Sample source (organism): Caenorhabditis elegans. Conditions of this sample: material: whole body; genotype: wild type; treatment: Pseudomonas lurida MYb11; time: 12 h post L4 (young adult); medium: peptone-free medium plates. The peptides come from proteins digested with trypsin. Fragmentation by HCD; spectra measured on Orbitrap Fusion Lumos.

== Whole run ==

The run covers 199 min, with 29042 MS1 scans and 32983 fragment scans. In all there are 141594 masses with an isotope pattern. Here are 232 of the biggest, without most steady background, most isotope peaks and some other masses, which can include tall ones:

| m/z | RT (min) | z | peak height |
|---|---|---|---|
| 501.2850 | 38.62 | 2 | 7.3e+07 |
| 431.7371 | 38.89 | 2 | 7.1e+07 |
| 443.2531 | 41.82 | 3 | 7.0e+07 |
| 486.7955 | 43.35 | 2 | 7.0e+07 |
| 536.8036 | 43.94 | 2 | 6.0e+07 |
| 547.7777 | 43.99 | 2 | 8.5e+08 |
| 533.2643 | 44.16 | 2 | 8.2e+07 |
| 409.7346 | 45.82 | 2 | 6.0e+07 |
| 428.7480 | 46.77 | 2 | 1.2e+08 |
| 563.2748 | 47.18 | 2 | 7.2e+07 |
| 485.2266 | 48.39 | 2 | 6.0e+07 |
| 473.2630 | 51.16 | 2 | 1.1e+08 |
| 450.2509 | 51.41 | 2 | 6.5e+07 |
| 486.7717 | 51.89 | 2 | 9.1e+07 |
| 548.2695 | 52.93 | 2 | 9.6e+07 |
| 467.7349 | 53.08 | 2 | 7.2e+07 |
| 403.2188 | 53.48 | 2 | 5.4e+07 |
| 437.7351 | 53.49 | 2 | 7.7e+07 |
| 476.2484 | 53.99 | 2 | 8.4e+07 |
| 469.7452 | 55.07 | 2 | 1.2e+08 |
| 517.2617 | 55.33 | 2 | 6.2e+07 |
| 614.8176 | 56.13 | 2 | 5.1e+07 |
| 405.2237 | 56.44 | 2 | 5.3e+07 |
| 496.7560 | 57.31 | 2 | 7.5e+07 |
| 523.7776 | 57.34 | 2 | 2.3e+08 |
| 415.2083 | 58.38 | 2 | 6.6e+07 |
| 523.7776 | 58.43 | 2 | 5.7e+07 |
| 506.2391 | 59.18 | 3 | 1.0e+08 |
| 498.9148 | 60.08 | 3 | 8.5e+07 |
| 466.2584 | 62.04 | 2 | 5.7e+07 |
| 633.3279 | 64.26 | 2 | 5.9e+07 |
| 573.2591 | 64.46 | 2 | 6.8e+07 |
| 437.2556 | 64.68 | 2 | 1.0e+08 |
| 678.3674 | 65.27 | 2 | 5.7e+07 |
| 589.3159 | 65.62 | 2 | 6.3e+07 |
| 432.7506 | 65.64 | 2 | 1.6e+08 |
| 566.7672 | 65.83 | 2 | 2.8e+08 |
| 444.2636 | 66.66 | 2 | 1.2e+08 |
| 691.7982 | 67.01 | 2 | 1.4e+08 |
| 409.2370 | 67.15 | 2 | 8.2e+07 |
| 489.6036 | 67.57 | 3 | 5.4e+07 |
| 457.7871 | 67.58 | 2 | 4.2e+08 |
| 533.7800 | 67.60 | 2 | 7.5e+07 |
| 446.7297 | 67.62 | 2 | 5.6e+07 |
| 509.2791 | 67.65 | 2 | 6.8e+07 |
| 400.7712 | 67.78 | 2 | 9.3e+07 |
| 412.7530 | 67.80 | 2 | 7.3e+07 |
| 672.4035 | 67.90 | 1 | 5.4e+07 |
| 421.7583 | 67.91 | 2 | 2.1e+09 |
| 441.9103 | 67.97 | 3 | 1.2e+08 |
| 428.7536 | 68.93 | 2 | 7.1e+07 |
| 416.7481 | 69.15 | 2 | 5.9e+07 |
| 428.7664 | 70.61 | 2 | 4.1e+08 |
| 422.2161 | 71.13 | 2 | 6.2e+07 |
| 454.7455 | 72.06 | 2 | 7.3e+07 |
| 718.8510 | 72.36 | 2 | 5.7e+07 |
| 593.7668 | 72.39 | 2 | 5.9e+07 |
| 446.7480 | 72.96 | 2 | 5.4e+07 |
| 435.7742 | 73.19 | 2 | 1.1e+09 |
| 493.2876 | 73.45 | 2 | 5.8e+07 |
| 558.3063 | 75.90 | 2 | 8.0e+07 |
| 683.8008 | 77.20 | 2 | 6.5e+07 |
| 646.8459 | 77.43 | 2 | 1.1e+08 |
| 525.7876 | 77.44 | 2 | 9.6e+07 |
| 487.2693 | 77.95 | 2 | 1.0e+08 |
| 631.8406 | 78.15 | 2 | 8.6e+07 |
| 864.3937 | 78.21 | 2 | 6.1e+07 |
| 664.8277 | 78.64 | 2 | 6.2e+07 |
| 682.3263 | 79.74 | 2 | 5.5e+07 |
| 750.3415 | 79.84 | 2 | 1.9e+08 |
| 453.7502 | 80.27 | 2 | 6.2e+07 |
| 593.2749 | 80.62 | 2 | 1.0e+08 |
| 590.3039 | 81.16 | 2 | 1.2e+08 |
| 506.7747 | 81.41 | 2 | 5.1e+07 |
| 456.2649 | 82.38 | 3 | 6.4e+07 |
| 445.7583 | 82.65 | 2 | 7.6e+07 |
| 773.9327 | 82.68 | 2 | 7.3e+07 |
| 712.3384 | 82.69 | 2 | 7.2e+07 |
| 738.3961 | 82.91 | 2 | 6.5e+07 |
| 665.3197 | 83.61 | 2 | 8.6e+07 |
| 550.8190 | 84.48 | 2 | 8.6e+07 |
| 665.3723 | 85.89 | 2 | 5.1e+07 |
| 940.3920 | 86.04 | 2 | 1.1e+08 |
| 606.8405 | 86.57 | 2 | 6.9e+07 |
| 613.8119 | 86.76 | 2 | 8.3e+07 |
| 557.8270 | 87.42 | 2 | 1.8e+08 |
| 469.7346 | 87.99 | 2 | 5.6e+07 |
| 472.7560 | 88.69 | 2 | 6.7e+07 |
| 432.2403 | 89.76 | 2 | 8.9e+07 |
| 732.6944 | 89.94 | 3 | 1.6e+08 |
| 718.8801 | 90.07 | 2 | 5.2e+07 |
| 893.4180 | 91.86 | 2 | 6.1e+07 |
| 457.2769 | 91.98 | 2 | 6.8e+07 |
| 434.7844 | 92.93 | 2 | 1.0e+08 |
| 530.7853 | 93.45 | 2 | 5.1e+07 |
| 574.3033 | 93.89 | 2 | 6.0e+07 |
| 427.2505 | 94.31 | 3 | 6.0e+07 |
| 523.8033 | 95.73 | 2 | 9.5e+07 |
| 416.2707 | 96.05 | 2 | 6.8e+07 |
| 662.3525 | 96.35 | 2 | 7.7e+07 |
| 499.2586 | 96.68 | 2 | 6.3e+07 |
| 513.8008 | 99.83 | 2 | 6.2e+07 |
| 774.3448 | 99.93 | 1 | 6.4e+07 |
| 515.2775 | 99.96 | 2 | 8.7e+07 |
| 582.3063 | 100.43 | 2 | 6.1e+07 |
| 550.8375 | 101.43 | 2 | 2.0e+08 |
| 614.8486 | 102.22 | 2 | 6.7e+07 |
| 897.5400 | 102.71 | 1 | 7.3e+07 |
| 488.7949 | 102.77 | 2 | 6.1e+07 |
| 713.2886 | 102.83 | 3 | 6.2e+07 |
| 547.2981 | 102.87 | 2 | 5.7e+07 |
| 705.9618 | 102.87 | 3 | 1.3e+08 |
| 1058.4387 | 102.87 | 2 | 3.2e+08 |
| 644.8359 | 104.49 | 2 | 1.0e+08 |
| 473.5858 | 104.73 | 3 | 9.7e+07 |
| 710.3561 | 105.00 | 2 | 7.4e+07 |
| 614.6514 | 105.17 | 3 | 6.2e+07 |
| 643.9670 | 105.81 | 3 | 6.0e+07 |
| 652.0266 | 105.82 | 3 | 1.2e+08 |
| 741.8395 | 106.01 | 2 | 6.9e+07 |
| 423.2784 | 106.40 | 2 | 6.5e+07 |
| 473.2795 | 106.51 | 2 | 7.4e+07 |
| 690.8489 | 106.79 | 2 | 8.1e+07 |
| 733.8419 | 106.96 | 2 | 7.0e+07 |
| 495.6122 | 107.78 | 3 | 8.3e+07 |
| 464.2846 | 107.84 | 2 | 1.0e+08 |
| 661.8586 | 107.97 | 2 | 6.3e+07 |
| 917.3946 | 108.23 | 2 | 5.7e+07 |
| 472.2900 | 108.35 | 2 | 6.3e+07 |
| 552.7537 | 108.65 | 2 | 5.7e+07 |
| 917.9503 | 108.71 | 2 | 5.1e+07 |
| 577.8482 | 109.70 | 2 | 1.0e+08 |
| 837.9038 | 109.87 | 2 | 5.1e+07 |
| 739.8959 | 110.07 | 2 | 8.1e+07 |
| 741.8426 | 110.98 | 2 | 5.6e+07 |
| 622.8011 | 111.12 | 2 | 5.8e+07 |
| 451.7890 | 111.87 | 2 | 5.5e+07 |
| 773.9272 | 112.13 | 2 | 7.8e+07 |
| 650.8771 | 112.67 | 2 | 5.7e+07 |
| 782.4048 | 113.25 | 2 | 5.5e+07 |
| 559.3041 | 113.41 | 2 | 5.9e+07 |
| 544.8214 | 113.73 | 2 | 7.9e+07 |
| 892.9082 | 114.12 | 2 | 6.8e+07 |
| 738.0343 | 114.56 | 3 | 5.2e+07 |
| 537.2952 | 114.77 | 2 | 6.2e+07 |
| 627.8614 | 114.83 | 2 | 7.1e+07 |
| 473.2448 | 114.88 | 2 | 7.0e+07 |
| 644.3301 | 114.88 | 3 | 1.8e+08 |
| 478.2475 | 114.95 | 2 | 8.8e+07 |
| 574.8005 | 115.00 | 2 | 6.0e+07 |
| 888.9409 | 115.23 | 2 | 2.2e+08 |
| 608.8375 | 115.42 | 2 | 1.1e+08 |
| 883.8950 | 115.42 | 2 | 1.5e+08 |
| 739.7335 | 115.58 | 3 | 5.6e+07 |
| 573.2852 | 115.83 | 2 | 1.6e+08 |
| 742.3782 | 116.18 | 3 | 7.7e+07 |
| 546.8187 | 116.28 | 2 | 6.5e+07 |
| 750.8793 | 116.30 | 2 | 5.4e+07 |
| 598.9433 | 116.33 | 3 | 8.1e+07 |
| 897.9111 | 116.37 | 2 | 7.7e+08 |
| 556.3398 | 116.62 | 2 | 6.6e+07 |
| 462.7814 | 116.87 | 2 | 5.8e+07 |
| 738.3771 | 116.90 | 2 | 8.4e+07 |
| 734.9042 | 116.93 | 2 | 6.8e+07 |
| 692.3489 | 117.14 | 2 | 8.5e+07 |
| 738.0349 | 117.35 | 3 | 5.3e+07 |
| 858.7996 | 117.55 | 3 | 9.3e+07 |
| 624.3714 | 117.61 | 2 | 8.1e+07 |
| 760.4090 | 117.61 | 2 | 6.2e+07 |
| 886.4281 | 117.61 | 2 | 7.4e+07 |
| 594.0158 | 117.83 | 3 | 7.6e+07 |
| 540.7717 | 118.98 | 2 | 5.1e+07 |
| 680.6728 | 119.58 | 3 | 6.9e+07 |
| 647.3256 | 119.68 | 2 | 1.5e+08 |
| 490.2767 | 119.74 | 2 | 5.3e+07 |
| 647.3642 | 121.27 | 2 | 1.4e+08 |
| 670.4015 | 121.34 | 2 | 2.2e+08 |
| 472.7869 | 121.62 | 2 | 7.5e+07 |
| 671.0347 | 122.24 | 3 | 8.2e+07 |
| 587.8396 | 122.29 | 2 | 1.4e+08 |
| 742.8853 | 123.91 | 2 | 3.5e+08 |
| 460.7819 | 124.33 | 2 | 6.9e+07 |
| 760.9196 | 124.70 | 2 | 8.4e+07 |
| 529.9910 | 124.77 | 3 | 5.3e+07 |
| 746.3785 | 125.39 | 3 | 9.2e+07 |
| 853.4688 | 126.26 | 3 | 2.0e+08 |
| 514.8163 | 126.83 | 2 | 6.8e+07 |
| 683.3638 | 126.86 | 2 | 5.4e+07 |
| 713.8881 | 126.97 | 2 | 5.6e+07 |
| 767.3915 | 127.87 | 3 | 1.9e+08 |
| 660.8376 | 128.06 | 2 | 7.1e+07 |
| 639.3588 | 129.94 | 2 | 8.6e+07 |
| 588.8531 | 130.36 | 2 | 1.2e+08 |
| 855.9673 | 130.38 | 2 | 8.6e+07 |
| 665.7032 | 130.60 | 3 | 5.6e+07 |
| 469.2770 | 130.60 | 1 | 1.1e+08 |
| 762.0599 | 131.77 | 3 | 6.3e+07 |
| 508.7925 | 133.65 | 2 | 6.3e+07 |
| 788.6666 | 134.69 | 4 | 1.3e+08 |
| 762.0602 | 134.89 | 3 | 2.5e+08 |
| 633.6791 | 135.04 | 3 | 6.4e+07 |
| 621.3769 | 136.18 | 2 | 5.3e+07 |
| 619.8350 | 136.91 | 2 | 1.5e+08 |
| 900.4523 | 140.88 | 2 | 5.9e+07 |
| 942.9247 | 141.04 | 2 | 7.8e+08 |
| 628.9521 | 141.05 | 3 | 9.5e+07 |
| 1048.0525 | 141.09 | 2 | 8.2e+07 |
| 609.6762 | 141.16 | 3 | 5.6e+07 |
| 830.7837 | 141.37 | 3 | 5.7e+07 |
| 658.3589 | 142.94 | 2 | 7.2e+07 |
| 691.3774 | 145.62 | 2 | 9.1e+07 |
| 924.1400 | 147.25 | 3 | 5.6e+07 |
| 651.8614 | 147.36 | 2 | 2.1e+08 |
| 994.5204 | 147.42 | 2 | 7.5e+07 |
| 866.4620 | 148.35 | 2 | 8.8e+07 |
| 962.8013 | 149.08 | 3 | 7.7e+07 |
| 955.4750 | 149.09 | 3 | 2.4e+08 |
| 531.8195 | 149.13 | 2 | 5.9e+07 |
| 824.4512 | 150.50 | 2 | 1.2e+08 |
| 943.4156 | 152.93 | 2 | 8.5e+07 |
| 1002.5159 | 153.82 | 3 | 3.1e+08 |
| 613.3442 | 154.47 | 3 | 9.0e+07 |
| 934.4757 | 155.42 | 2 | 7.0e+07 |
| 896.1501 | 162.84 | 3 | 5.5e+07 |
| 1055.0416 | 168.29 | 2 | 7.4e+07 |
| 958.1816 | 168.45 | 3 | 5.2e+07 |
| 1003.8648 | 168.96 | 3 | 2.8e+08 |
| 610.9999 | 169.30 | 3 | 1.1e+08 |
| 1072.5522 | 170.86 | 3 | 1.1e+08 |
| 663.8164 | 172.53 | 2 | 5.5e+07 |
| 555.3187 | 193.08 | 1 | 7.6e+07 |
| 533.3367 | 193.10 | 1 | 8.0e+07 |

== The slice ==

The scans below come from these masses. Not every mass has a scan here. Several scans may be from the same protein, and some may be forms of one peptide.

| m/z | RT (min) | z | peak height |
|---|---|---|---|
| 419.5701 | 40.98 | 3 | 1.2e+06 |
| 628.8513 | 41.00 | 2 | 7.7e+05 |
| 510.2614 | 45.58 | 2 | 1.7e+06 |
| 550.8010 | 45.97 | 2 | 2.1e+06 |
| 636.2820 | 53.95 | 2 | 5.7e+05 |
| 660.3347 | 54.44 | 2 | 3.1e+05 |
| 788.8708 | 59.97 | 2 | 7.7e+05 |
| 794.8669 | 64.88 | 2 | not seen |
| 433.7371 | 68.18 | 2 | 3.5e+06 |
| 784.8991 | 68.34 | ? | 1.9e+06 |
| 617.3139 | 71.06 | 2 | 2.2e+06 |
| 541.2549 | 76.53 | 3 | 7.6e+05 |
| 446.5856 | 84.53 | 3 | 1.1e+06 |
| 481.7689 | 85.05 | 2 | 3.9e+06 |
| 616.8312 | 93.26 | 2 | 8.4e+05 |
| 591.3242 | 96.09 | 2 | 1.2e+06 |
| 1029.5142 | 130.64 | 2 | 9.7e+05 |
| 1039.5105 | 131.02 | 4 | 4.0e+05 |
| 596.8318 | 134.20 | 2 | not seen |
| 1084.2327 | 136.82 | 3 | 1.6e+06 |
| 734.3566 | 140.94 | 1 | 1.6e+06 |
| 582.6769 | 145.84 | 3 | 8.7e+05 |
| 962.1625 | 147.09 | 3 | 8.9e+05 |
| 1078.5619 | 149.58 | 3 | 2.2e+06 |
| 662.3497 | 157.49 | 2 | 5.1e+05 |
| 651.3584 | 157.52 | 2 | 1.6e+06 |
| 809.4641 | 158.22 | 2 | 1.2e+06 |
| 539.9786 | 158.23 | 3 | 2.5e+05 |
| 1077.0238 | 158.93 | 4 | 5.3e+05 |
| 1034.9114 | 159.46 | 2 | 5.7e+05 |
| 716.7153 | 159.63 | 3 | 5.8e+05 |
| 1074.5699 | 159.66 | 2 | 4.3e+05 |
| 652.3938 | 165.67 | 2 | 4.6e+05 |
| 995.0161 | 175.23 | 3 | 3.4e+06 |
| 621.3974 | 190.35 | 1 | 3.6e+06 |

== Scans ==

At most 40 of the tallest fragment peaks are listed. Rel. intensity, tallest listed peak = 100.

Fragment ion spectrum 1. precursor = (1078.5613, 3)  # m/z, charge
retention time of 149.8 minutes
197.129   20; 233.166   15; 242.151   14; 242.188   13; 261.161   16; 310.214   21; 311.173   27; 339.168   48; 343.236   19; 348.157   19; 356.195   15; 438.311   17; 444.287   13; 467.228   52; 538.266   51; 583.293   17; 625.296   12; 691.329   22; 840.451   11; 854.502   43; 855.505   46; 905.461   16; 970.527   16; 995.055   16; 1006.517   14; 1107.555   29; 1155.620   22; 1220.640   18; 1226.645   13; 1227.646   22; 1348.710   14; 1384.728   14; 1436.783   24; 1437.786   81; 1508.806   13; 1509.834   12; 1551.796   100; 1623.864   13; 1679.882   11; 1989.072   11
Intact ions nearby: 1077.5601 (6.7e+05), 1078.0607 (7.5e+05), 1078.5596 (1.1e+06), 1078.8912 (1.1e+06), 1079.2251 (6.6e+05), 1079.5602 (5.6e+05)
Top hit: [-17.0265]-QNLQASGEITGYPVLKPAYLTTTLSDNDLK
Conf.: fairly high
Lower-ranked matches: -
Protein: CUB_2 domain-containing protein (irg-8, H2L0Q1)
Marked peaks:
y14: 1551.80
b4: 467.23
b5: 538.27
b3: 339.17
y10: 1107.56
a3: 311.17
y21 2+: 1155.62
y6: 691.33
int(PVL): 310.21
int(PV): 197.13
y11: 1220.64
int(PVLK): 438.31
y18 2+: 995.06
y8: 905.46
int(NLQ): 356.20
y9: 1006.52
y25 2+: 1348.71
int(LQ): 242.15
y2-H2O: 242.19
b6: 625.30
y15 2+: 840.45
y15: 1679.88
Looks chimeric with: IFEAADAPIAWDPVDVTPVK (2+, m/z 1077.56): b2 261.16, y3 343.24, y4 444.29, y8 854.50, y11 1226.65, y13 1436.78

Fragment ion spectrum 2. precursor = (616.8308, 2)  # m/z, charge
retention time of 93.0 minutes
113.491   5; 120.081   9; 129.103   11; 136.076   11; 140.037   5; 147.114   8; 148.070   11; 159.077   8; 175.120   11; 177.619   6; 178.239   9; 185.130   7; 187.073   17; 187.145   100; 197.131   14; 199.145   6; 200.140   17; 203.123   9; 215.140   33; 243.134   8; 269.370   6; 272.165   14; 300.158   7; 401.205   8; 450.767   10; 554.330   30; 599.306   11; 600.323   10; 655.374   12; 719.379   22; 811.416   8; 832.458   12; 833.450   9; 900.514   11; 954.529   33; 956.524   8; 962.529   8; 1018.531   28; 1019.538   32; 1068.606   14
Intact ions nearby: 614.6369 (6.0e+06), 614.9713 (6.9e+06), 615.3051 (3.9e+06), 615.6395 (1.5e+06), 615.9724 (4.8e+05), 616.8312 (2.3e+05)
Top hit: TLGELTPNLM[+15.9949]K
Conf.: high
Lower-ranked matches: -
Protein: AD domain-containing protein (CELE_M142.5, A0A486WUL5)
Marked peaks:
a2: 187.15
b2: 215.14
y9-CH4SO: 954.53
y9 iso1: 1019.54
y5-CH4SO: 554.33
y9: 1018.53
y6: 719.38
b3: 272.17
b2-H2O: 197.13
y7: 832.46
y1-H2O: 129.10
b4: 401.21
y1: 147.11
int(LGE): 300.16

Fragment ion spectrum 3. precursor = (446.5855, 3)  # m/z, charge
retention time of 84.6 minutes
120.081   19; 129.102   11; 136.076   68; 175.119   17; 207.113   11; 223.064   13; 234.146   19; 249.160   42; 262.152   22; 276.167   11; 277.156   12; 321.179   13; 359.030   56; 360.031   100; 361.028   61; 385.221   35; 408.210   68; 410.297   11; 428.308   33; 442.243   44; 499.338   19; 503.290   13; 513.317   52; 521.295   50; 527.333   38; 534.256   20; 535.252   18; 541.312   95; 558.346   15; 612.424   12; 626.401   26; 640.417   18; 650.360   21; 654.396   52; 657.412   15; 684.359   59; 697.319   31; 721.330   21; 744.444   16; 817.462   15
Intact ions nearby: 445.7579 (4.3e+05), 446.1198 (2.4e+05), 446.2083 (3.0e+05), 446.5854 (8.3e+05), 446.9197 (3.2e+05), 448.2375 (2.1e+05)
Top hit: RLN[+0.9840]GVIYISSSK
Conf.: high
Lower-ranked matches: -
Protein: CUB_2 domain-containing protein (irg-8, H2L0Q1)
Marked peaks:
b5: 541.31
y4: 408.21
immonium Y: 136.08
y6: 684.36
a5: 513.32
b6: 654.40
y5: 521.30
b4: 442.24
int(IY-CO): 249.16
b3: 385.22
a6: 626.40
b5-H2O 2+: 262.15
y2: 234.15
b7: 817.46
y3: 321.18
y5-H2O: 503.29
int(IY): 277.16
y1-H2O: 129.10

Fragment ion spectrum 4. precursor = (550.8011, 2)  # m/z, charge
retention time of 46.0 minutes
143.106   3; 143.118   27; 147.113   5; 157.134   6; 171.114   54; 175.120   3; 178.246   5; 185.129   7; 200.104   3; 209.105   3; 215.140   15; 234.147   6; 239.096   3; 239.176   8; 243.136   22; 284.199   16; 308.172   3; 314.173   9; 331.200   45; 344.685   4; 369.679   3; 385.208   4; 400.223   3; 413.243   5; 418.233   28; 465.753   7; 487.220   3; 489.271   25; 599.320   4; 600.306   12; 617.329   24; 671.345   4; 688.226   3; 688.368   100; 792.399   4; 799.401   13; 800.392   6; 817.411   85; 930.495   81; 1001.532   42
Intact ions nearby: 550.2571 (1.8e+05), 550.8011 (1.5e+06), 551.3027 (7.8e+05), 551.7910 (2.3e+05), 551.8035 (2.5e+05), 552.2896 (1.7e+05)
Top hit: VALEAQASPSK
Conf.: high
Lower-ranked matches: -
Protein: Uncharacterized protein (C48E7.1, O02082)
Marked peaks:
y7: 688.37
y8: 817.41
y9: 930.50
b2: 171.11
y3: 331.20
y10: 1001.53
y4: 418.23
a2: 143.12
y5: 489.27
y6: 617.33
int(LE): 243.14
b3: 284.20
int(LE-CO): 215.14
y8-H2O: 799.40
y6-NH3: 600.31
y3-NH3: 314.17
y9 2+: 465.75
int(AL): 185.13
int(AL-CO): 157.13
y2: 234.15
y1: 147.11
b4: 413.24
int(ALEA): 385.21
y7-NH3: 671.35
y6-H2O: 599.32
y7 2+: 344.69
y4-H2O: 400.22
int(AQ): 200.10

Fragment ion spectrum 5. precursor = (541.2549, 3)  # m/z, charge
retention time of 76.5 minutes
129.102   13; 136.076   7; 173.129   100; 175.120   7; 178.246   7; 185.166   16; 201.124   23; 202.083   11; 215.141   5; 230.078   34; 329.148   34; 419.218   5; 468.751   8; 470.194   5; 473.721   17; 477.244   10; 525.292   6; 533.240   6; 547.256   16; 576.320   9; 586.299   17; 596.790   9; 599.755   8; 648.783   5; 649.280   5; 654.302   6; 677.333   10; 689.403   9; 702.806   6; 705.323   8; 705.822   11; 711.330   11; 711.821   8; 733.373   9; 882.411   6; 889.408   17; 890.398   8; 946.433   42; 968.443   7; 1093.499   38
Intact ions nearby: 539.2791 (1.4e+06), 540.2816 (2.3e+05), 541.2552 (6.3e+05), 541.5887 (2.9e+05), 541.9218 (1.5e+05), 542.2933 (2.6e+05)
Top hit: TVNDVFGPDHEYTK
Conf.: high
Lower-ranked matches: -
Protein: Aminopeptidase ltah-1.1 (ltah-1.1, G5EFT4)
Marked peaks:
a2: 173.13
y8: 946.43
y9: 1093.50
int(VND): 329.15
int(ND): 230.08
b2: 201.12
y8 2+: 473.72
y7: 889.41
y9 2+: 547.26
y1-H2O: 129.10
int(ND-CO): 202.08
y12 2+: 711.33
y5: 677.33
y10 2+: 596.79
immonium Y: 136.08
y12-NH3 2+: 702.81
y11 2+: 654.30
b10-NH3 2+: 533.24

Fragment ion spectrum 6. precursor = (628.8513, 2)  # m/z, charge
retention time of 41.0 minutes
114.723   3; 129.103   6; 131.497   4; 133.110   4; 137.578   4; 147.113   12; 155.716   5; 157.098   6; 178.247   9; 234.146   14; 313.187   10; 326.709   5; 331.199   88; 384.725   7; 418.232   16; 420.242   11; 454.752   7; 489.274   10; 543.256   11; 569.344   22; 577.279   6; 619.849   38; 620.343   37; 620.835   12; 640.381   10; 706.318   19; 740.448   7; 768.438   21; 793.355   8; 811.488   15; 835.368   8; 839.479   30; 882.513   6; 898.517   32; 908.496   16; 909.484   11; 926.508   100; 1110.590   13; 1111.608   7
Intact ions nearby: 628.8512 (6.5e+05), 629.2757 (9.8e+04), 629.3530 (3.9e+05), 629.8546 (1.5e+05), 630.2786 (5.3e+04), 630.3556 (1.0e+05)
Relative to scan 4, this peptide measures about 156.10 Da heavier. Recurring here: scan 4's y1, y2, y3, y4 and y5. Moved by the same mass: that scan's b4 to 569.34 (b5 here).
Top hit: RVALEAQASPSK
Conf.: high
Lower-ranked matches: -
Protein: Uncharacterized protein (C48E7.1, O02082)
Marked peaks:
b9: 926.51
y3: 331.20
parent-H2O 2+: 619.85
parent-NH3 2+: 620.34
a9: 898.52
b8: 839.48
b5: 569.34
b7: 768.44
b9-H2O: 908.50
y4: 418.23
a8: 811.49
y2: 234.15
b11: 1110.59
y1: 147.11
b9-NH3: 909.48
b8 2+: 420.24
b6: 640.38
y5: 489.27
y3-H2O: 313.19
b7 2+: 384.73
b9-H2O 2+: 454.75
a7: 740.45
y1-H2O: 129.10

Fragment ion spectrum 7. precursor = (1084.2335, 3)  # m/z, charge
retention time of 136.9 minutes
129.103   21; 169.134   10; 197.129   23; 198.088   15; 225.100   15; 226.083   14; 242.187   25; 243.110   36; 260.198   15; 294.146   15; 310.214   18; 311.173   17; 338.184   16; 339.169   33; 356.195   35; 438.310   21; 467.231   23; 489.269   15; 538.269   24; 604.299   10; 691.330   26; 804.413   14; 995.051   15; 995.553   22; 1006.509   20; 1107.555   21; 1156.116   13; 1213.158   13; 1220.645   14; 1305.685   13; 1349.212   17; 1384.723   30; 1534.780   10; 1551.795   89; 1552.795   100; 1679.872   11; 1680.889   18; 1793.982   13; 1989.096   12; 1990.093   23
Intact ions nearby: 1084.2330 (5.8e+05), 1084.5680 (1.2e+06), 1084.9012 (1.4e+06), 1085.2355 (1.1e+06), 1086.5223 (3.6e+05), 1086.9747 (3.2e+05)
Against scan 1, the neutral mass is about 17.02 Da heavier. Recurring here: scan 1's y6, y9, y10, y11, y14 and y18 2+.
Top hit: QNLQASGEITGYPVLKPAYLTTTLSDNDLK
Conf.: fairly high
Lower-ranked matches: -
Protein: CUB_2 domain-containing protein (irg-8, H2L0Q1)
Marked peaks:
b29 2+: 1552.80
y14: 1551.80
b2: 243.11
b3: 356.20
b3-NH3: 339.17
y6: 691.33
y2-H2O: 242.19
b5-NH3: 538.27
y18 iso1: 1990.09
b4-NH3: 467.23
int(PV): 197.13
y18 2+ iso1: 995.55
y10: 1107.56
y1-H2O: 129.10
int(PVLK): 438.31
y9: 1006.51
int(PVL): 310.21
b3-H2O: 338.18
y2: 260.20
y18 2+: 995.05
y4: 489.27
b2-H2O: 225.10
y11: 1220.65
y7: 804.41
b2-NH3: 226.08
y18: 1989.10
y14-NH3: 1534.78
int(PV-CO): 169.13
y5: 604.30

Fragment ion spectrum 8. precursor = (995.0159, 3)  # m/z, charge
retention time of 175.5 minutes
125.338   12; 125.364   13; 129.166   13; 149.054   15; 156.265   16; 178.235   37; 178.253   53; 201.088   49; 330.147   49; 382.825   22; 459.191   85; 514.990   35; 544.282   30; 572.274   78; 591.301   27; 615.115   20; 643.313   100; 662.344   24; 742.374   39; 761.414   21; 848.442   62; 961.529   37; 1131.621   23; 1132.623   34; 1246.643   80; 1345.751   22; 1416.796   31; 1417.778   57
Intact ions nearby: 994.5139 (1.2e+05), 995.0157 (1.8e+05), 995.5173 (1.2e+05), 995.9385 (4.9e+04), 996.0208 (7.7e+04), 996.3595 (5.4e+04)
Top hit: unassigned

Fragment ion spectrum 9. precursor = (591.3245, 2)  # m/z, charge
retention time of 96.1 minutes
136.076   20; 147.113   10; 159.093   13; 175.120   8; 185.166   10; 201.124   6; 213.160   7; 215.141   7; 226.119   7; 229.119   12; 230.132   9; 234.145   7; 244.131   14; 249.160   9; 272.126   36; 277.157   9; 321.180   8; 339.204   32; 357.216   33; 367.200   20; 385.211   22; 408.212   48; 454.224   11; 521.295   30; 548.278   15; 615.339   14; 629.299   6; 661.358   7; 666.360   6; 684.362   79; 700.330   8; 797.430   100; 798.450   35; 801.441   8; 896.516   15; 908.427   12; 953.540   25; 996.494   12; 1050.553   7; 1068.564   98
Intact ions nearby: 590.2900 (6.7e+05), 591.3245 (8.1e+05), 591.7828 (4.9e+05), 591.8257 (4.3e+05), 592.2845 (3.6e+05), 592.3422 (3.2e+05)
Compared with scan 3, the neutral mass is about 156.10 Da lighter. Recurring here: scan 3's y2, y3, y4, y5 and y6. Moved by the same mass: that scan's b3 to 229.12 (b2 here), b5 to 385.21 (b4 here), b7 to 661.36 (b6 here).
Top hit: LN[+0.9840]GVIYISSSK
Conf.: high
Lower-ranked matches: -
Protein: CUB_2 domain-containing protein (irg-8, H2L0Q1)
Marked peaks:
y10: 1068.56
y6: 684.36
y4: 408.21
int(N[+0.9840]GV): 272.13
a4: 357.22
y5: 521.30
y9: 953.54
b4: 385.21
b4-H2O: 367.20
immonium Y: 136.08
y8: 896.52
b2: 229.12
int(VI-CO): 185.17
y1: 147.11
int(IY-CO): 249.16
int(IY): 277.16
y3: 321.18
int(VI): 213.16
y10-H2O: 1050.55
b6: 661.36
y2: 234.15
a2: 201.12

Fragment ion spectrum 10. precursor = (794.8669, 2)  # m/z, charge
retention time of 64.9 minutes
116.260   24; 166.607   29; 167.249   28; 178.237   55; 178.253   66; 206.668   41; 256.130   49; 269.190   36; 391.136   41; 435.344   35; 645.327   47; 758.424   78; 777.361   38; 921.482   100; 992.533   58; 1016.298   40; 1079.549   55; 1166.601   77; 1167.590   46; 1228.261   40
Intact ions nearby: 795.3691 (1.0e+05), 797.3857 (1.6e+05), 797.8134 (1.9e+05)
Top hit: TSSM[+15.9949]SSAYLQGDVAR
Conf.: fairly high
Lower-ranked matches: -
Protein: Uncharacterized protein F54D1.6 (F54D1.6, Q20762)
Marked peaks:
y8: 921.48
y7: 758.42
y11: 1166.60
y9: 992.53
y10: 1079.55
y6: 645.33

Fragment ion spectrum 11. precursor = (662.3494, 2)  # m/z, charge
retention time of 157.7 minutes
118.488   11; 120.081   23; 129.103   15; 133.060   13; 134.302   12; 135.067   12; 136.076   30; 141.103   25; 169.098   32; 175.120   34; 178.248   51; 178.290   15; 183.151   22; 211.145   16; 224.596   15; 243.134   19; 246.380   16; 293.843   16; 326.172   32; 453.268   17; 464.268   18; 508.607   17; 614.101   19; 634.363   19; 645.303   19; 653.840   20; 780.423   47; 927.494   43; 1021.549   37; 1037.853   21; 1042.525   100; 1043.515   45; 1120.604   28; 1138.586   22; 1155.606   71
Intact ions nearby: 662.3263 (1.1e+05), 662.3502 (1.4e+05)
Top hit: no reliable match

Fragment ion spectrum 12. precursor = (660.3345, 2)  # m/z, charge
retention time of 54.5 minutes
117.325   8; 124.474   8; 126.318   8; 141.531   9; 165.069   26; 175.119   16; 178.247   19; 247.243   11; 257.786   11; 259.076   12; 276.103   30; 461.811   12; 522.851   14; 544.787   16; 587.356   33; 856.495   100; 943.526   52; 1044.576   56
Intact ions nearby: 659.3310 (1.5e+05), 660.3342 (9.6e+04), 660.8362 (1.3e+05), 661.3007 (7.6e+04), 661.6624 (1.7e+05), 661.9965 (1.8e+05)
Top hit: M[+15.9949]QTSPTAPTTLR
Conf.: fairly high
Lower-ranked matches: -
Protein: Phosphate carrier protein, mitochondrial (CELE_T05F1.8, Q9XUR1)
Marked peaks:
y8: 856.50
y10: 1044.58
y9: 943.53
y5: 587.36
b2: 276.10
y1: 175.12
b2-NH3: 259.08

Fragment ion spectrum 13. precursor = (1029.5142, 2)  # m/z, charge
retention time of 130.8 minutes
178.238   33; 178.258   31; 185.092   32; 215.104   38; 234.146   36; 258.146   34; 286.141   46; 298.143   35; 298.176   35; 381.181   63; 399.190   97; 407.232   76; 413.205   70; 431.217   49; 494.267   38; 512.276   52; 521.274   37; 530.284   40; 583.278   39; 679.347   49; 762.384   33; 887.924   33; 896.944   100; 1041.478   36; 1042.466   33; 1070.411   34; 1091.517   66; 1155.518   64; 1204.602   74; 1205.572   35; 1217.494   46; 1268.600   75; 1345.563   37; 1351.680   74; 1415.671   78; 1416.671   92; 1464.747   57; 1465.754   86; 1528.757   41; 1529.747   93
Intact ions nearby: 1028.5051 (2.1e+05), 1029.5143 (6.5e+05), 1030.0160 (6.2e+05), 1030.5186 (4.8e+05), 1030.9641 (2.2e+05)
Top hit: VDTTILFLNTNM[+15.9949]GTNPYK
Conf.: high
Lower-ranked matches: -
Protein: CUB_2 domain-containing protein (irg-8, H2L0Q1)
Marked peaks:
b4-H2O: 399.19
y12 iso1: 1416.67
y12: 1415.67
y3: 407.23
y11: 1268.60
y11-CH4SO: 1204.60
y12-CH4SO: 1351.68
y10-CH4SO: 1091.52
y10: 1155.52
b5-H2O: 512.28
int(DTTI): 431.22
y6: 679.35
y13: 1528.76
b5: 530.28
b2: 215.10
y4: 521.27
y9: 1041.48
b3-H2O: 298.14
y7-CH4SO: 762.38

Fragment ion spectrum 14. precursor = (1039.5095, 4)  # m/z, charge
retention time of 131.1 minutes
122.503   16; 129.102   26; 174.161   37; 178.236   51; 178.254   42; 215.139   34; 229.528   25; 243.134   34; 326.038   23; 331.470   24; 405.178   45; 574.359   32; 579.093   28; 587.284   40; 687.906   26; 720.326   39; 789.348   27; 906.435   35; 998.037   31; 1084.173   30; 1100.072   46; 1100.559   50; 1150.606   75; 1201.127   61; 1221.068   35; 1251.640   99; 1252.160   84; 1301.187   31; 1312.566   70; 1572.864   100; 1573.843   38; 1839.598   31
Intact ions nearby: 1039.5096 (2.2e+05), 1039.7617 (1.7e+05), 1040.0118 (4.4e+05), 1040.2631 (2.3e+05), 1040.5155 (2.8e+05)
Top hit: IEPGYSSIDSSTTTDVTTTGFYMKPLEKDDSTITVNIK
Conf.: low
Lower-ranked matches: -
Protein: CUB_2 domain-containing protein (irg-8, H2L0Q1), if the peptide is right
Marked peaks:
y14: 1572.86
y22 2+: 1251.64
y20 2+: 1150.61
y21 2+: 1201.13
y19 2+: 1100.07
int(PGYS): 405.18
b2: 243.13
a2: 215.14
y5: 574.36
y17 2+: 998.04
y23 2+: 1301.19
y1-H2O: 129.10

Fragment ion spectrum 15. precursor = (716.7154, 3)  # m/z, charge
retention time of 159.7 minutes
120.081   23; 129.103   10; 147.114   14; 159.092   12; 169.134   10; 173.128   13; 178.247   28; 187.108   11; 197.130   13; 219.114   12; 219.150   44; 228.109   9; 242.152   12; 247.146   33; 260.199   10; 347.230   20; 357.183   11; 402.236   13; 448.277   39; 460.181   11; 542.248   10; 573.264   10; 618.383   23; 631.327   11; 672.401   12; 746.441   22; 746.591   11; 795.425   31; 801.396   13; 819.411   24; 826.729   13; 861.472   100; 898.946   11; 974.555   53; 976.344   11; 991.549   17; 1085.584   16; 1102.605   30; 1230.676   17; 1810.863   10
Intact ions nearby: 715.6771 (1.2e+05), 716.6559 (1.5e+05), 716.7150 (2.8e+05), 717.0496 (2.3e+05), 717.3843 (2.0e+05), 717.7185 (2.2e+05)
Top hit: VFLSAWDVQQIDQAVTSLK
Conf.: high
Lower-ranked matches: -
Protein: GCS light chain (gclm-1, A9CZN9)
Marked peaks:
y8: 861.47
y9: 974.56
a2: 219.15
y4: 448.28
b2: 247.15
y10: 1102.61
b7: 819.41
y6: 618.38
immonium F: 120.08
y7: 746.44
y3: 347.23
y11: 1230.68
y10-NH3: 1085.58
y1: 147.11
b7-H2O: 801.40
immonium W: 159.09
int(QI): 242.15
int(SAWD): 460.18
y2: 260.20
y1-H2O: 129.10

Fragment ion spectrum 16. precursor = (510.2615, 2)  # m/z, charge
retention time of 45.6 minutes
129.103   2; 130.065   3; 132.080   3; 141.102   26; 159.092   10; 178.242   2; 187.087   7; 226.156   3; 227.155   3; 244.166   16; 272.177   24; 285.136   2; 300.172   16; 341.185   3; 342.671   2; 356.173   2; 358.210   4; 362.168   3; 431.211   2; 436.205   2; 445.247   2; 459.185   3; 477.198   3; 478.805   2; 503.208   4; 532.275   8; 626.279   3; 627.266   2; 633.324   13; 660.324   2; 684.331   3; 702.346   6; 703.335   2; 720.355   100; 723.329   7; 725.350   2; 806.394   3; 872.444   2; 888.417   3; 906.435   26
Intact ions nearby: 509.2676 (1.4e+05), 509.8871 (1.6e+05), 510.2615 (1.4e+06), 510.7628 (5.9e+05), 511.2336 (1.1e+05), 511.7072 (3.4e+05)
Top hit: IWSTSSNPK
Conf.: high
Lower-ranked matches: -
Protein: CUB_2 domain-containing protein (irg-8, H2L0Q1)
Marked peaks:
y7: 720.36
y8: 906.44
a2: 272.18
y2: 244.17
b2: 300.17
y6: 633.32
immonium W: 159.09
y5: 532.28
y7-H2O: 702.35
y3: 358.21
y8-H2O: 888.42
y3-NH3: 341.19
y2-H2O: 226.16
y7-NH3: 703.34
y4: 445.25
y1-H2O: 129.10

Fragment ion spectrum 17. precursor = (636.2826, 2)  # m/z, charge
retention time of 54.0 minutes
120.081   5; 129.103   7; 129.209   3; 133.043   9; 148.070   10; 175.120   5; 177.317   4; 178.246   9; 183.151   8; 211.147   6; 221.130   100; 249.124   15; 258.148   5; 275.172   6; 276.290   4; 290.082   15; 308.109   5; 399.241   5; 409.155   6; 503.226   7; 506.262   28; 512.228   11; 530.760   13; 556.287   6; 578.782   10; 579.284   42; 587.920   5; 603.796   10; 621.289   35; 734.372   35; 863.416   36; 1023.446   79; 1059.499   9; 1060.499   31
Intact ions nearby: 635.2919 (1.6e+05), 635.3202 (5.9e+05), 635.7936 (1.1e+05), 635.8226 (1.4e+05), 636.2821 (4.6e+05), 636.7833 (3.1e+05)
Top hit: TFC[+57.0215]EIDSGSQK
Conf.: high
Lower-ranked matches: -
Protein: GCS light chain (gclm-1, A9CZN9)
Marked peaks:
a2: 221.13
y9: 1023.45
y8: 863.42
y6: 621.29
y7: 734.37
y5: 506.26
int(C[+57.0215]E): 290.08
b2: 249.12
y9 2+: 512.23
immonium C(cam): 133.04
y9-H2O 2+: 503.23
y1-H2O: 129.10
y2: 275.17
b3: 409.16
y2-NH3: 258.15
immonium F: 120.08
int(FC[+57.0215]): 308.11

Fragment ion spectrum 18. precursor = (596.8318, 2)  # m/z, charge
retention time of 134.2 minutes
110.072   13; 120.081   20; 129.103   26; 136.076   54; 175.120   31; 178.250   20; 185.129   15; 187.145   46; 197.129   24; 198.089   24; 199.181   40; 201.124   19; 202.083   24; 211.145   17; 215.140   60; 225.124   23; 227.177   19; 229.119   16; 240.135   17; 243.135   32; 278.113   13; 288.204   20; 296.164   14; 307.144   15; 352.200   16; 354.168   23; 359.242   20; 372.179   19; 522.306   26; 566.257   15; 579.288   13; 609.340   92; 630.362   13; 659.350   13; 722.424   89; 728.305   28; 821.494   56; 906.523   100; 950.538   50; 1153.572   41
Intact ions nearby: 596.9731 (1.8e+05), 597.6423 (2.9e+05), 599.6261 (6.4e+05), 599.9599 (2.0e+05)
Top hit: ELEVISLSFR
Conf.: high
Lower-ranked matches: -
Protein: Elongator complex protein 1 (elpc-1, Q9N595)
Marked peaks:
y5: 609.34
y6: 722.42
a2: 215.14
y7: 821.49
y8: 950.54
b2: 243.14
y1: 175.12
y4: 522.31
b2-H2O: 225.12
b3-H2O: 354.17
immonium F: 120.08
int(IS): 201.12
b3: 372.18
int(EV): 229.12

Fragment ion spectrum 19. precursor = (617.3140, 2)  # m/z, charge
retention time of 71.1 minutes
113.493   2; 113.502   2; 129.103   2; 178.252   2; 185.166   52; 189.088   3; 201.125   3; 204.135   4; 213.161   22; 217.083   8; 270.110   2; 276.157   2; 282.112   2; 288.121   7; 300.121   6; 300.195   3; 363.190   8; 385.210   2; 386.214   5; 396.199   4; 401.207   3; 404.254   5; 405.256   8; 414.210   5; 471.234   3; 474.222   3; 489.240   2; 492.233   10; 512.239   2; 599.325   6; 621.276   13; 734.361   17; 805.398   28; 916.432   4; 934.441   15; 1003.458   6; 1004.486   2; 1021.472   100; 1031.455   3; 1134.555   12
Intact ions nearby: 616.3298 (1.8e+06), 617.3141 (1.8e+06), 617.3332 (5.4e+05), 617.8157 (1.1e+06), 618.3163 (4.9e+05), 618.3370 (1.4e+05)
Top hit: VLSEALEESEK
Conf.: high
Lower-ranked matches: -
Protein: AD domain-containing protein (CELE_M142.5, A0A486WUL5)
Marked peaks:
y9: 1021.47
a2: 185.17
y7: 805.40
b2: 213.16
y6: 734.36
y8: 934.44
y5: 621.28
y10: 1134.56
y4: 492.23
y3: 363.19
int(SE): 217.08
int(SEA): 288.12
y9-H2O: 1003.46
y8-H2O: 916.43
int(SE-CO): 189.09
int(LS): 201.13
int(LSEA): 401.21
y4-H2O: 474.22
b3: 300.20
y1-H2O: 129.10
int(SEA-H2O): 270.11
y2: 276.16

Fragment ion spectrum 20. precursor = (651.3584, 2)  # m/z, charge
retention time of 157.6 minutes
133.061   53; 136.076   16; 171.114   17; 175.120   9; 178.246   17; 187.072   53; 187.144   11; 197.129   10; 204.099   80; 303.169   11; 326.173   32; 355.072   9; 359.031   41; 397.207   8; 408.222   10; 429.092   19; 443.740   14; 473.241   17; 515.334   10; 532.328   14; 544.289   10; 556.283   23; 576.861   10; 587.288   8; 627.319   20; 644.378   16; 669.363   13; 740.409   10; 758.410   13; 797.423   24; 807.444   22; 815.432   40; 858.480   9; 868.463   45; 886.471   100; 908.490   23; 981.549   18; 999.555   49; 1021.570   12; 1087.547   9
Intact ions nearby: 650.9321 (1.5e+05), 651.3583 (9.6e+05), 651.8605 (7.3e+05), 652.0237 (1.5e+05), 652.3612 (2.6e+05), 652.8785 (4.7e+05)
Top hit: APLDFTIGAIVAN
Conf.: high
Lower-ranked matches: -
Protein: AD domain-containing protein (CELE_M142.5, A0A486WUL5)
Marked peaks:
b9: 886.47
y2: 204.10
y1: 133.06
y2-NH3: 187.07
b10: 999.56
b9-H2O: 868.46
b8: 815.43
int(PLD): 326.17
b8-H2O: 797.42
b6-H2O: 627.32
b10-H2O: 981.55
int(PLDF): 473.24
int(IG): 171.11
b7: 758.41
y3: 303.17
a9: 858.48
b4: 397.21

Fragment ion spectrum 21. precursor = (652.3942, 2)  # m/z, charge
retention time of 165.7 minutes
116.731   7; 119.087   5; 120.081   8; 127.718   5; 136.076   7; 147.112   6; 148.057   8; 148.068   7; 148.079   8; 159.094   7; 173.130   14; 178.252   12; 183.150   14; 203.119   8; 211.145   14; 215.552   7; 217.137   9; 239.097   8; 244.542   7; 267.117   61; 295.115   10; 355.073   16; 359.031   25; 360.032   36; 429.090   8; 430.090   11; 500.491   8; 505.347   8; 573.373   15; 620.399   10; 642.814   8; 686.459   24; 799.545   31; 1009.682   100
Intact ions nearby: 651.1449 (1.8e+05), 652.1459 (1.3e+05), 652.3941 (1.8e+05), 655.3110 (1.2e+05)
Top hit: M[+15.9949]FPLLLTALLR
Conf.: fairly high
Lower-ranked matches: -
Protein: Elongator complex protein 1 (elpc-1, Q9N595)
Marked peaks:
y9: 1009.68
a2: 267.12
y7: 799.55
y6: 686.46
y5: 573.37
int(PL-CO): 183.15
int(PL): 211.15
b2: 295.12
parent-CH4SO 2+: 620.40
immonium F: 120.08
y9 2+: 505.35

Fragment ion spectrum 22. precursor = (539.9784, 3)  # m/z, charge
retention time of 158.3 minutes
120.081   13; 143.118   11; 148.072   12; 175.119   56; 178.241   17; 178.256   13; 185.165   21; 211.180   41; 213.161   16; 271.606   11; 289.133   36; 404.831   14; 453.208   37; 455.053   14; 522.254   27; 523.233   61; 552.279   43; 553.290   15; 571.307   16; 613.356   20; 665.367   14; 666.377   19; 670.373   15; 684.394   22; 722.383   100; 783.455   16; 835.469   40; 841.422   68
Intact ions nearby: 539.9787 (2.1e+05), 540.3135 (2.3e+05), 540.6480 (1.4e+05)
Top hit: VLIDTAAVLGLVYDR
Conf.: high
Lower-ranked matches: -
Protein: Delta(9)-fatty-acid desaturase fat-7 (fat-7, G5EGH6)
Marked peaks:
y6: 722.38
y1: 175.12
y4: 552.28
y7: 835.47
y3: 453.21
b7: 684.39
a2: 185.17
b6: 613.36
b7-H2O: 666.38
b8: 783.46
b2: 213.16
y5: 665.37

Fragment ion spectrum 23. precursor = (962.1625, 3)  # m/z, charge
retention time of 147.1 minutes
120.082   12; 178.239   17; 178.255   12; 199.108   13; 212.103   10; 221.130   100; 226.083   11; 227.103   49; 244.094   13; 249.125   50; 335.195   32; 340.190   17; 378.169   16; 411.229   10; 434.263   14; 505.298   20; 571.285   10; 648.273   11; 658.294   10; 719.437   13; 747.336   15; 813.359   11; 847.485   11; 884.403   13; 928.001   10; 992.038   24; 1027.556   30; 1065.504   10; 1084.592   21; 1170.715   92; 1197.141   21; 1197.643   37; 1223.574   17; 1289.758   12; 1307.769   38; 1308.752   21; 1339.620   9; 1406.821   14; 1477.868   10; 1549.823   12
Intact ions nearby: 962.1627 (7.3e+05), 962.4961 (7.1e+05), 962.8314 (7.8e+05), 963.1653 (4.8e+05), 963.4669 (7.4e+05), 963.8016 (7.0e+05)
Top hit: TFENPEIAGADDFAVHPILQTIAVSTK
Conf.: high
Lower-ranked matches: -
Protein: Elongator complex protein 1 (elpc-1, Q9N595)
Marked peaks:
a2: 221.13
y11: 1170.72
b2: 249.13
int(PE): 227.10
y12: 1307.77
y23 2+ iso1: 1197.64
y3: 335.20
y20 2+: 1027.56
y19 2+: 992.04
y23 2+: 1197.14
y5: 505.30
int(PEI): 340.19
b3: 378.17
y4: 434.26
y13: 1406.82
y7: 719.44
int(EN): 244.09
b8-H2O: 884.40
int(PE-CO): 199.11
immonium F: 120.08
y12-H2O: 1289.76
int(EN-H2O): 226.08
y8: 847.49
y14: 1477.87
y17 2+: 928.00
int(NP): 212.10
int(PEIA): 411.23

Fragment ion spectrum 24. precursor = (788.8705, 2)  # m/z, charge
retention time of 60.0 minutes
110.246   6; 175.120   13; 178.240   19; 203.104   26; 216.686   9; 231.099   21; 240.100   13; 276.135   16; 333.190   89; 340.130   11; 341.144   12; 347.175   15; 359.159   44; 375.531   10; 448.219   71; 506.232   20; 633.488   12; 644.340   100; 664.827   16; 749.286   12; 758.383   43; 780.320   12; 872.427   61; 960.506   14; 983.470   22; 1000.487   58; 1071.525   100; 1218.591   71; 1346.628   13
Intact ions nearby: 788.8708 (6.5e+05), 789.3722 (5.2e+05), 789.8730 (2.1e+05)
Top hit: TEQFAQNNPVN[+0.9840]GTR
Conf.: high
Lower-ranked matches: -
Protein: AD domain-containing protein (CELE_M142.5, A0A486WUL5)
Marked peaks:
y6: 644.34
y10: 1071.53
y3: 333.19
y4: 448.22
y11: 1218.59
y8: 872.43
y9: 1000.49
b3: 359.16
y7: 758.38
a2: 203.10
b2: 231.10
b4: 506.23
int(QF): 276.14
y12-H2O 2+: 664.83
int(QFA): 347.18
y1: 175.12
b3-H2O: 341.14

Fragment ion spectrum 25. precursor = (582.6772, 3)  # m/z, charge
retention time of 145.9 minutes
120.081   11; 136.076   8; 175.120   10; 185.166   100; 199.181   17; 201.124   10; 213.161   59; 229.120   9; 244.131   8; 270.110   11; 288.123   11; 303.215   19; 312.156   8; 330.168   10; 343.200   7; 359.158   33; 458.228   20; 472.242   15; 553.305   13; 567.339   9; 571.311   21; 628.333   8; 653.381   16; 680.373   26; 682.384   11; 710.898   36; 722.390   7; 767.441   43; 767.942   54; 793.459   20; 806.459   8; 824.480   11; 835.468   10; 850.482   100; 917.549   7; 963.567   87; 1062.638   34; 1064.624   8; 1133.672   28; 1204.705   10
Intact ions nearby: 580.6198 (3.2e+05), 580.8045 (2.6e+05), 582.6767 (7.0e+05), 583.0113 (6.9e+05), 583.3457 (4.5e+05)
Compared with scan 22, the neutral mass is about 128.10 Da heavier. Shared peaks include scan 22's b2. Shifted by that mass: that scan's y1 to 303.22 (y2 here), y4 to 680.37 (y5 here), y5 to 793.46 (y6 here), y6 to 850.48 (y7 here), y7 to 963.57 (y8 here).
Top hit: VLIDTAAVLGLVYDRK
Conf.: high
Lower-ranked matches: -
Protein: Delta(9)-fatty-acid desaturase fat-7 (fat-7, G5EGH6)
Marked peaks:
a2: 185.17
y7: 850.48
y8: 963.57
b2: 213.16
y14 2+ iso1: 767.94
y14 2+: 767.44
y13 2+: 710.90
y9: 1062.64
int(DTAA): 359.16
y10: 1133.67
y5: 680.37
y6: 793.46
y2: 303.22
y12 2+: 653.38
int(DTA-H2O): 270.11
int(DTA): 288.12
y11: 1204.71
int(IDT): 330.17
int(ID-CO): 201.12
int(ID): 229.12
y10 2+: 567.34
int(TAA): 244.13
immonium Y: 136.08
int(IDT-H2O): 312.16
int(TAAV): 343.20

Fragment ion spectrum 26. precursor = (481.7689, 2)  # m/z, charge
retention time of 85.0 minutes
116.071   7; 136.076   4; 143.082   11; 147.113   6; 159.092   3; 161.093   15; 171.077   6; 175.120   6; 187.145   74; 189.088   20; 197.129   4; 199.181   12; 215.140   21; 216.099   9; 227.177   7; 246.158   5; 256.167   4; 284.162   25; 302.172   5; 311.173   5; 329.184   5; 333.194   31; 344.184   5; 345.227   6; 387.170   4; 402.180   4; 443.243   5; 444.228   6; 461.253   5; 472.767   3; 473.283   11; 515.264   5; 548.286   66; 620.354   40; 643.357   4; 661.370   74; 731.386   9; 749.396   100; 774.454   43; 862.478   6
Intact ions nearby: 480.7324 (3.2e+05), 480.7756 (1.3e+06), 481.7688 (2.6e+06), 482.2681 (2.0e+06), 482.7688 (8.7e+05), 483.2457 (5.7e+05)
Top hit: STIISQWK
Conf.: high
Lower-ranked matches: -
Protein: CUB_2 domain-containing protein (irg-8, H2L0Q1)
Marked peaks:
y5: 661.37
int(TI-CO): 187.15
y4: 548.29
y6: 774.45
y2: 333.19
b3-H2O: 284.16
int(TI): 215.14
b2: 189.09
a2: 161.09
int(II-CO): 199.18
int(SQ): 216.10
int(II): 227.18
y3-NH3: 444.23
y1: 147.11
b2-H2O: 171.08
int(ISQ): 329.18
y3-H2O: 443.24
y3: 461.25
b3: 302.17
int(ISQ-H2O): 311.17
int(ISQW): 515.26
int(SQW): 402.18
int(TI-H2O): 197.13
y5-H2O: 643.36
parent-H2O 2+: 472.77
immonium W: 159.09

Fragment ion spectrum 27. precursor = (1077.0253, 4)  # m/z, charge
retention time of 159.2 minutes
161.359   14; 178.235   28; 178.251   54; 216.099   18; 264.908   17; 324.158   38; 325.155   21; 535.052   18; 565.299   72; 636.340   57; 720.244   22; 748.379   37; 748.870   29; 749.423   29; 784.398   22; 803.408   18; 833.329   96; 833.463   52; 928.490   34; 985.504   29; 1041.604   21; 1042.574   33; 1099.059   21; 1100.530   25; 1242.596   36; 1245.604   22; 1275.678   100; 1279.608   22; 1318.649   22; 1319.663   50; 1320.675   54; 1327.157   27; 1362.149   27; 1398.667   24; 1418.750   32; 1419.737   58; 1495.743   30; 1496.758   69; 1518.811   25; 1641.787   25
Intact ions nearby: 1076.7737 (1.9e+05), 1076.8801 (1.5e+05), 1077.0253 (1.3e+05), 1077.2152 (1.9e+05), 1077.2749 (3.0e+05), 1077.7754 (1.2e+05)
Top hit: LDGC[+57.0215]C[+57.0215]QVPPELQALANDNDVQLLVHNDPTPFPTNNIFK at M+1
Conf.: low
Lower-ranked matches: -
Protein: GCS light chain (gclm-1, A9CZN9), if the peptide is right
Marked peaks:
y11: 1275.68
b7: 833.33
int(PPELQ): 565.30
int(PPELQA): 636.34
y7: 833.46
int(PPE): 324.16
y24 2+: 1362.15
y14: 1641.79

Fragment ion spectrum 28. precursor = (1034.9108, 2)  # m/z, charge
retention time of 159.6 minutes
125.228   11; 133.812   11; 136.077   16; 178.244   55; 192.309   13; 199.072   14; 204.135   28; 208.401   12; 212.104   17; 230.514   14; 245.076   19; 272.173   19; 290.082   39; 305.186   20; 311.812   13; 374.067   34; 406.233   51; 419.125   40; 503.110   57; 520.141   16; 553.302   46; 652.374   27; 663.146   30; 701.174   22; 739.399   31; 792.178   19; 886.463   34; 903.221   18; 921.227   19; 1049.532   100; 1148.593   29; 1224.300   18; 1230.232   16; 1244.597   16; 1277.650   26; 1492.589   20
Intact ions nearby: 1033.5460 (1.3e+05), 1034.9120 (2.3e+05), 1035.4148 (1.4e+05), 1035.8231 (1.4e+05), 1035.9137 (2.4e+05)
Top hit: C[+39.9949]DDEC[+57.0215]EEVYFSVFTTGK
Conf.: medium
Lower-ranked matches: -
Protein: Uncharacterized protein (C48E7.1, O02082), if the peptide is right
Marked peaks:
y9: 1049.53
b4: 503.11
y4: 406.23
y5: 553.30
int(EC[+57.0215]E): 419.13
int(EC[+57.0215]): 290.08
y8: 886.46
b3: 374.07
y7: 739.40
b5: 663.15
y10: 1148.59
y2: 204.14
y6: 652.37
y11: 1277.65
y3: 305.19
int(DE): 245.08
b7: 921.23
b6: 792.18
b7-H2O: 903.22
immonium Y: 136.08

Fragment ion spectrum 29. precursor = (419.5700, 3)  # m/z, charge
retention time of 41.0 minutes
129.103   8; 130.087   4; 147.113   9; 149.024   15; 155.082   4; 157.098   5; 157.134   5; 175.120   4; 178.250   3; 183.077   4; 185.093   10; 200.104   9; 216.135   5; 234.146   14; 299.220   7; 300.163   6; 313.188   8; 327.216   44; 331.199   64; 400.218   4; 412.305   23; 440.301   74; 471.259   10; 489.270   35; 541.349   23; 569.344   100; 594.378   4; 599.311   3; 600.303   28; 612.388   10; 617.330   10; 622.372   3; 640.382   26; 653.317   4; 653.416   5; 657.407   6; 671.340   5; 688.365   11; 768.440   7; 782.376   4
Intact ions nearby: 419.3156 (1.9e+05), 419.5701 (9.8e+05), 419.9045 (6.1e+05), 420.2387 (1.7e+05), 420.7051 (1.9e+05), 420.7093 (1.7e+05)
The same neutral mass as scan 6, at another charge and at about the same time. The peaks in common include that scan's b5, b6, b7, y1, y2, y3 and y5.
Top hit: RVALEAQASPSK
Conf.: high
Lower-ranked matches: -
Protein: Uncharacterized protein (C48E7.1, O02082)
Marked peaks:
b5: 569.34
b4: 440.30
y3: 331.20
b3: 327.22
y5: 489.27
y6-NH3: 600.30
b6: 640.38
a5: 541.35
a4: 412.31
y2: 234.15
y7: 688.37
y6: 617.33
a6: 612.39
y5-H2O: 471.26
int(SP): 185.09
int(AQ): 200.10
y1: 147.11
y1-H2O: 129.10
y3-H2O: 313.19
a3: 299.22
b7: 768.44
y6-H2O 2+: 300.16
y7-NH3: 671.34
y2-H2O: 216.14
y3-H2O 2+: 157.10
y4-H2O: 400.22
y1-NH3: 130.09
b6-H2O: 622.37

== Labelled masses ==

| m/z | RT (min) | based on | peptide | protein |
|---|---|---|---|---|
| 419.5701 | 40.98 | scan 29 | RVALEAQASPSK | C48E7.1 |
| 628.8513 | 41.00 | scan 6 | RVALEAQASPSK | C48E7.1 |
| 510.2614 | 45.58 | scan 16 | IWSTSSNPK | irg-8 |
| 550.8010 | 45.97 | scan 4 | VALEAQASPSK | C48E7.1 |
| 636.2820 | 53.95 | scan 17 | TFC[+57.0215]EIDSGSQK | gclm-1 |
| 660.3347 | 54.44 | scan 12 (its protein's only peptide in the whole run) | M[+15.9949]QTSPTAPTTLR | Phosphate carrier protein, mitochondrial (Q9XUR1) (rests on one peptide) |
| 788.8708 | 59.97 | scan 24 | TEQFAQNNPVN[+0.9840]GTR | AD domain-containing protein (A0A486WUL5) |
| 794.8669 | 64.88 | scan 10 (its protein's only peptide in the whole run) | TSSM[+15.9949]SSAYLQGDVAR | F54D1.6 (rests on one peptide) |
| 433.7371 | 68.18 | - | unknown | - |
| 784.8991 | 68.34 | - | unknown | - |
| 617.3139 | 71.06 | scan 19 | VLSEALEESEK | AD domain-containing protein (A0A486WUL5) |
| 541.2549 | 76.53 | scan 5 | TVNDVFGPDHEYTK | ltah-1.1 |
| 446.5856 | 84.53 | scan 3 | RLN[+0.9840]GVIYISSSK | irg-8 |
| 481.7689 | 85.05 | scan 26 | STIISQWK | irg-8 |
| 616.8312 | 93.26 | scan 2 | TLGELTPNLM[+15.9949]K | AD domain-containing protein (A0A486WUL5) |
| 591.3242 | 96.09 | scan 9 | LN[+0.9840]GVIYISSSK | irg-8 |
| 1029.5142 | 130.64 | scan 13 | VDTTILFLNTNM[+15.9949]GTNPYK | irg-8 |
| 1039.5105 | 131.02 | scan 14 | IEPGYSSIDSSTTTDVTTTGFYMKPLEKDDSTITVNIK (uncertain) | irg-8, if the peptide is right |
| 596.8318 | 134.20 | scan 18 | ELEVISLSFR | elpc-1 |
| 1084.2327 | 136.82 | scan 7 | QNLQASGEITGYPVLKPAYLTTTLSDNDLK | irg-8 |
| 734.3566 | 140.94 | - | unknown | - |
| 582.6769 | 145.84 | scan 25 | VLIDTAAVLGLVYDRK | fat-7 |
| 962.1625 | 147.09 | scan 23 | TFENPEIAGADDFAVHPILQTIAVSTK | elpc-1 |
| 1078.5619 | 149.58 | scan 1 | [-17.0265]-QNLQASGEITGYPVLKPAYLTTTLSDNDLK | irg-8 |
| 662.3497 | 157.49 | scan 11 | unknown | - |
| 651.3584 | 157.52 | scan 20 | APLDFTIGAIVAN | AD domain-containing protein (A0A486WUL5) |
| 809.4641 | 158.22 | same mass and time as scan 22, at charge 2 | VLIDTAAVLGLVYDR | fat-7 |
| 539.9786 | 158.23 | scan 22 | VLIDTAAVLGLVYDR | fat-7 |
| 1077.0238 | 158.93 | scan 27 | LDGC[+57.0215]C[+57.0215]QVPPELQALANDNDVQLLVHNDPTPFPTNNIFK at M+1 (uncertain) | gclm-1, if the peptide is right |
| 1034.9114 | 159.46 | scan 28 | C[+39.9949]DDEC[+57.0215]EEVYFSVFTTGK (uncertain) | C48E7.1, if the peptide is right |
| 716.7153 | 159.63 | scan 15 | VFLSAWDVQQIDQAVTSLK | gclm-1 |
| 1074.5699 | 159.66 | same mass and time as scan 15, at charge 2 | VFLSAWDVQQIDQAVTSLK | gclm-1 |
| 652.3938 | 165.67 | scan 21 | M[+15.9949]FPLLLTALLR | elpc-1 |
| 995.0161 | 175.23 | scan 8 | unknown | - |
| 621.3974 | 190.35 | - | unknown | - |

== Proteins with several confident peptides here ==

- Scans 1, 3, 7, 9, 13, 16 and 26: 6 peptides of CUB_2 domain-containing protein (irg-8, H2L0Q1). These scans cover residues 79-120, 146-171 and 330-338 of its 386 residues. Scan 14 may belong here too.
- Scans 2, 19, 20 and 24: 4 peptides of AD domain-containing protein (CELE_M142.5, A0A486WUL5). These scans cover residues 70-80, 86-99, 107-117 and 199-211 of its 211 residues.
- Scans 4, 6 and 29: 2 peptides of Uncharacterized protein (C48E7.1, O02082). These scans cover residues 142-153 of its 174 residues. Scan 28 may belong here too.
- Scans 15 and 17: 2 peptides of GCS light chain (gclm-1, A9CZN9). These scans cover residues 101-119 and 241-251 of its 290 residues. Scan 27 may belong here too.
- Scans 18, 21 and 23: 3 peptides of Elongator complex protein 1 (elpc-1, Q9N595). These scans cover residues 11-37, 60-69 and 728-738 of its 1211 residues.
- Scans 22 and 25: 2 peptides of Delta(9)-fatty-acid desaturase fat-7 (fat-7, G5EGH6). These scans cover residues 298-313 of its 338 residues.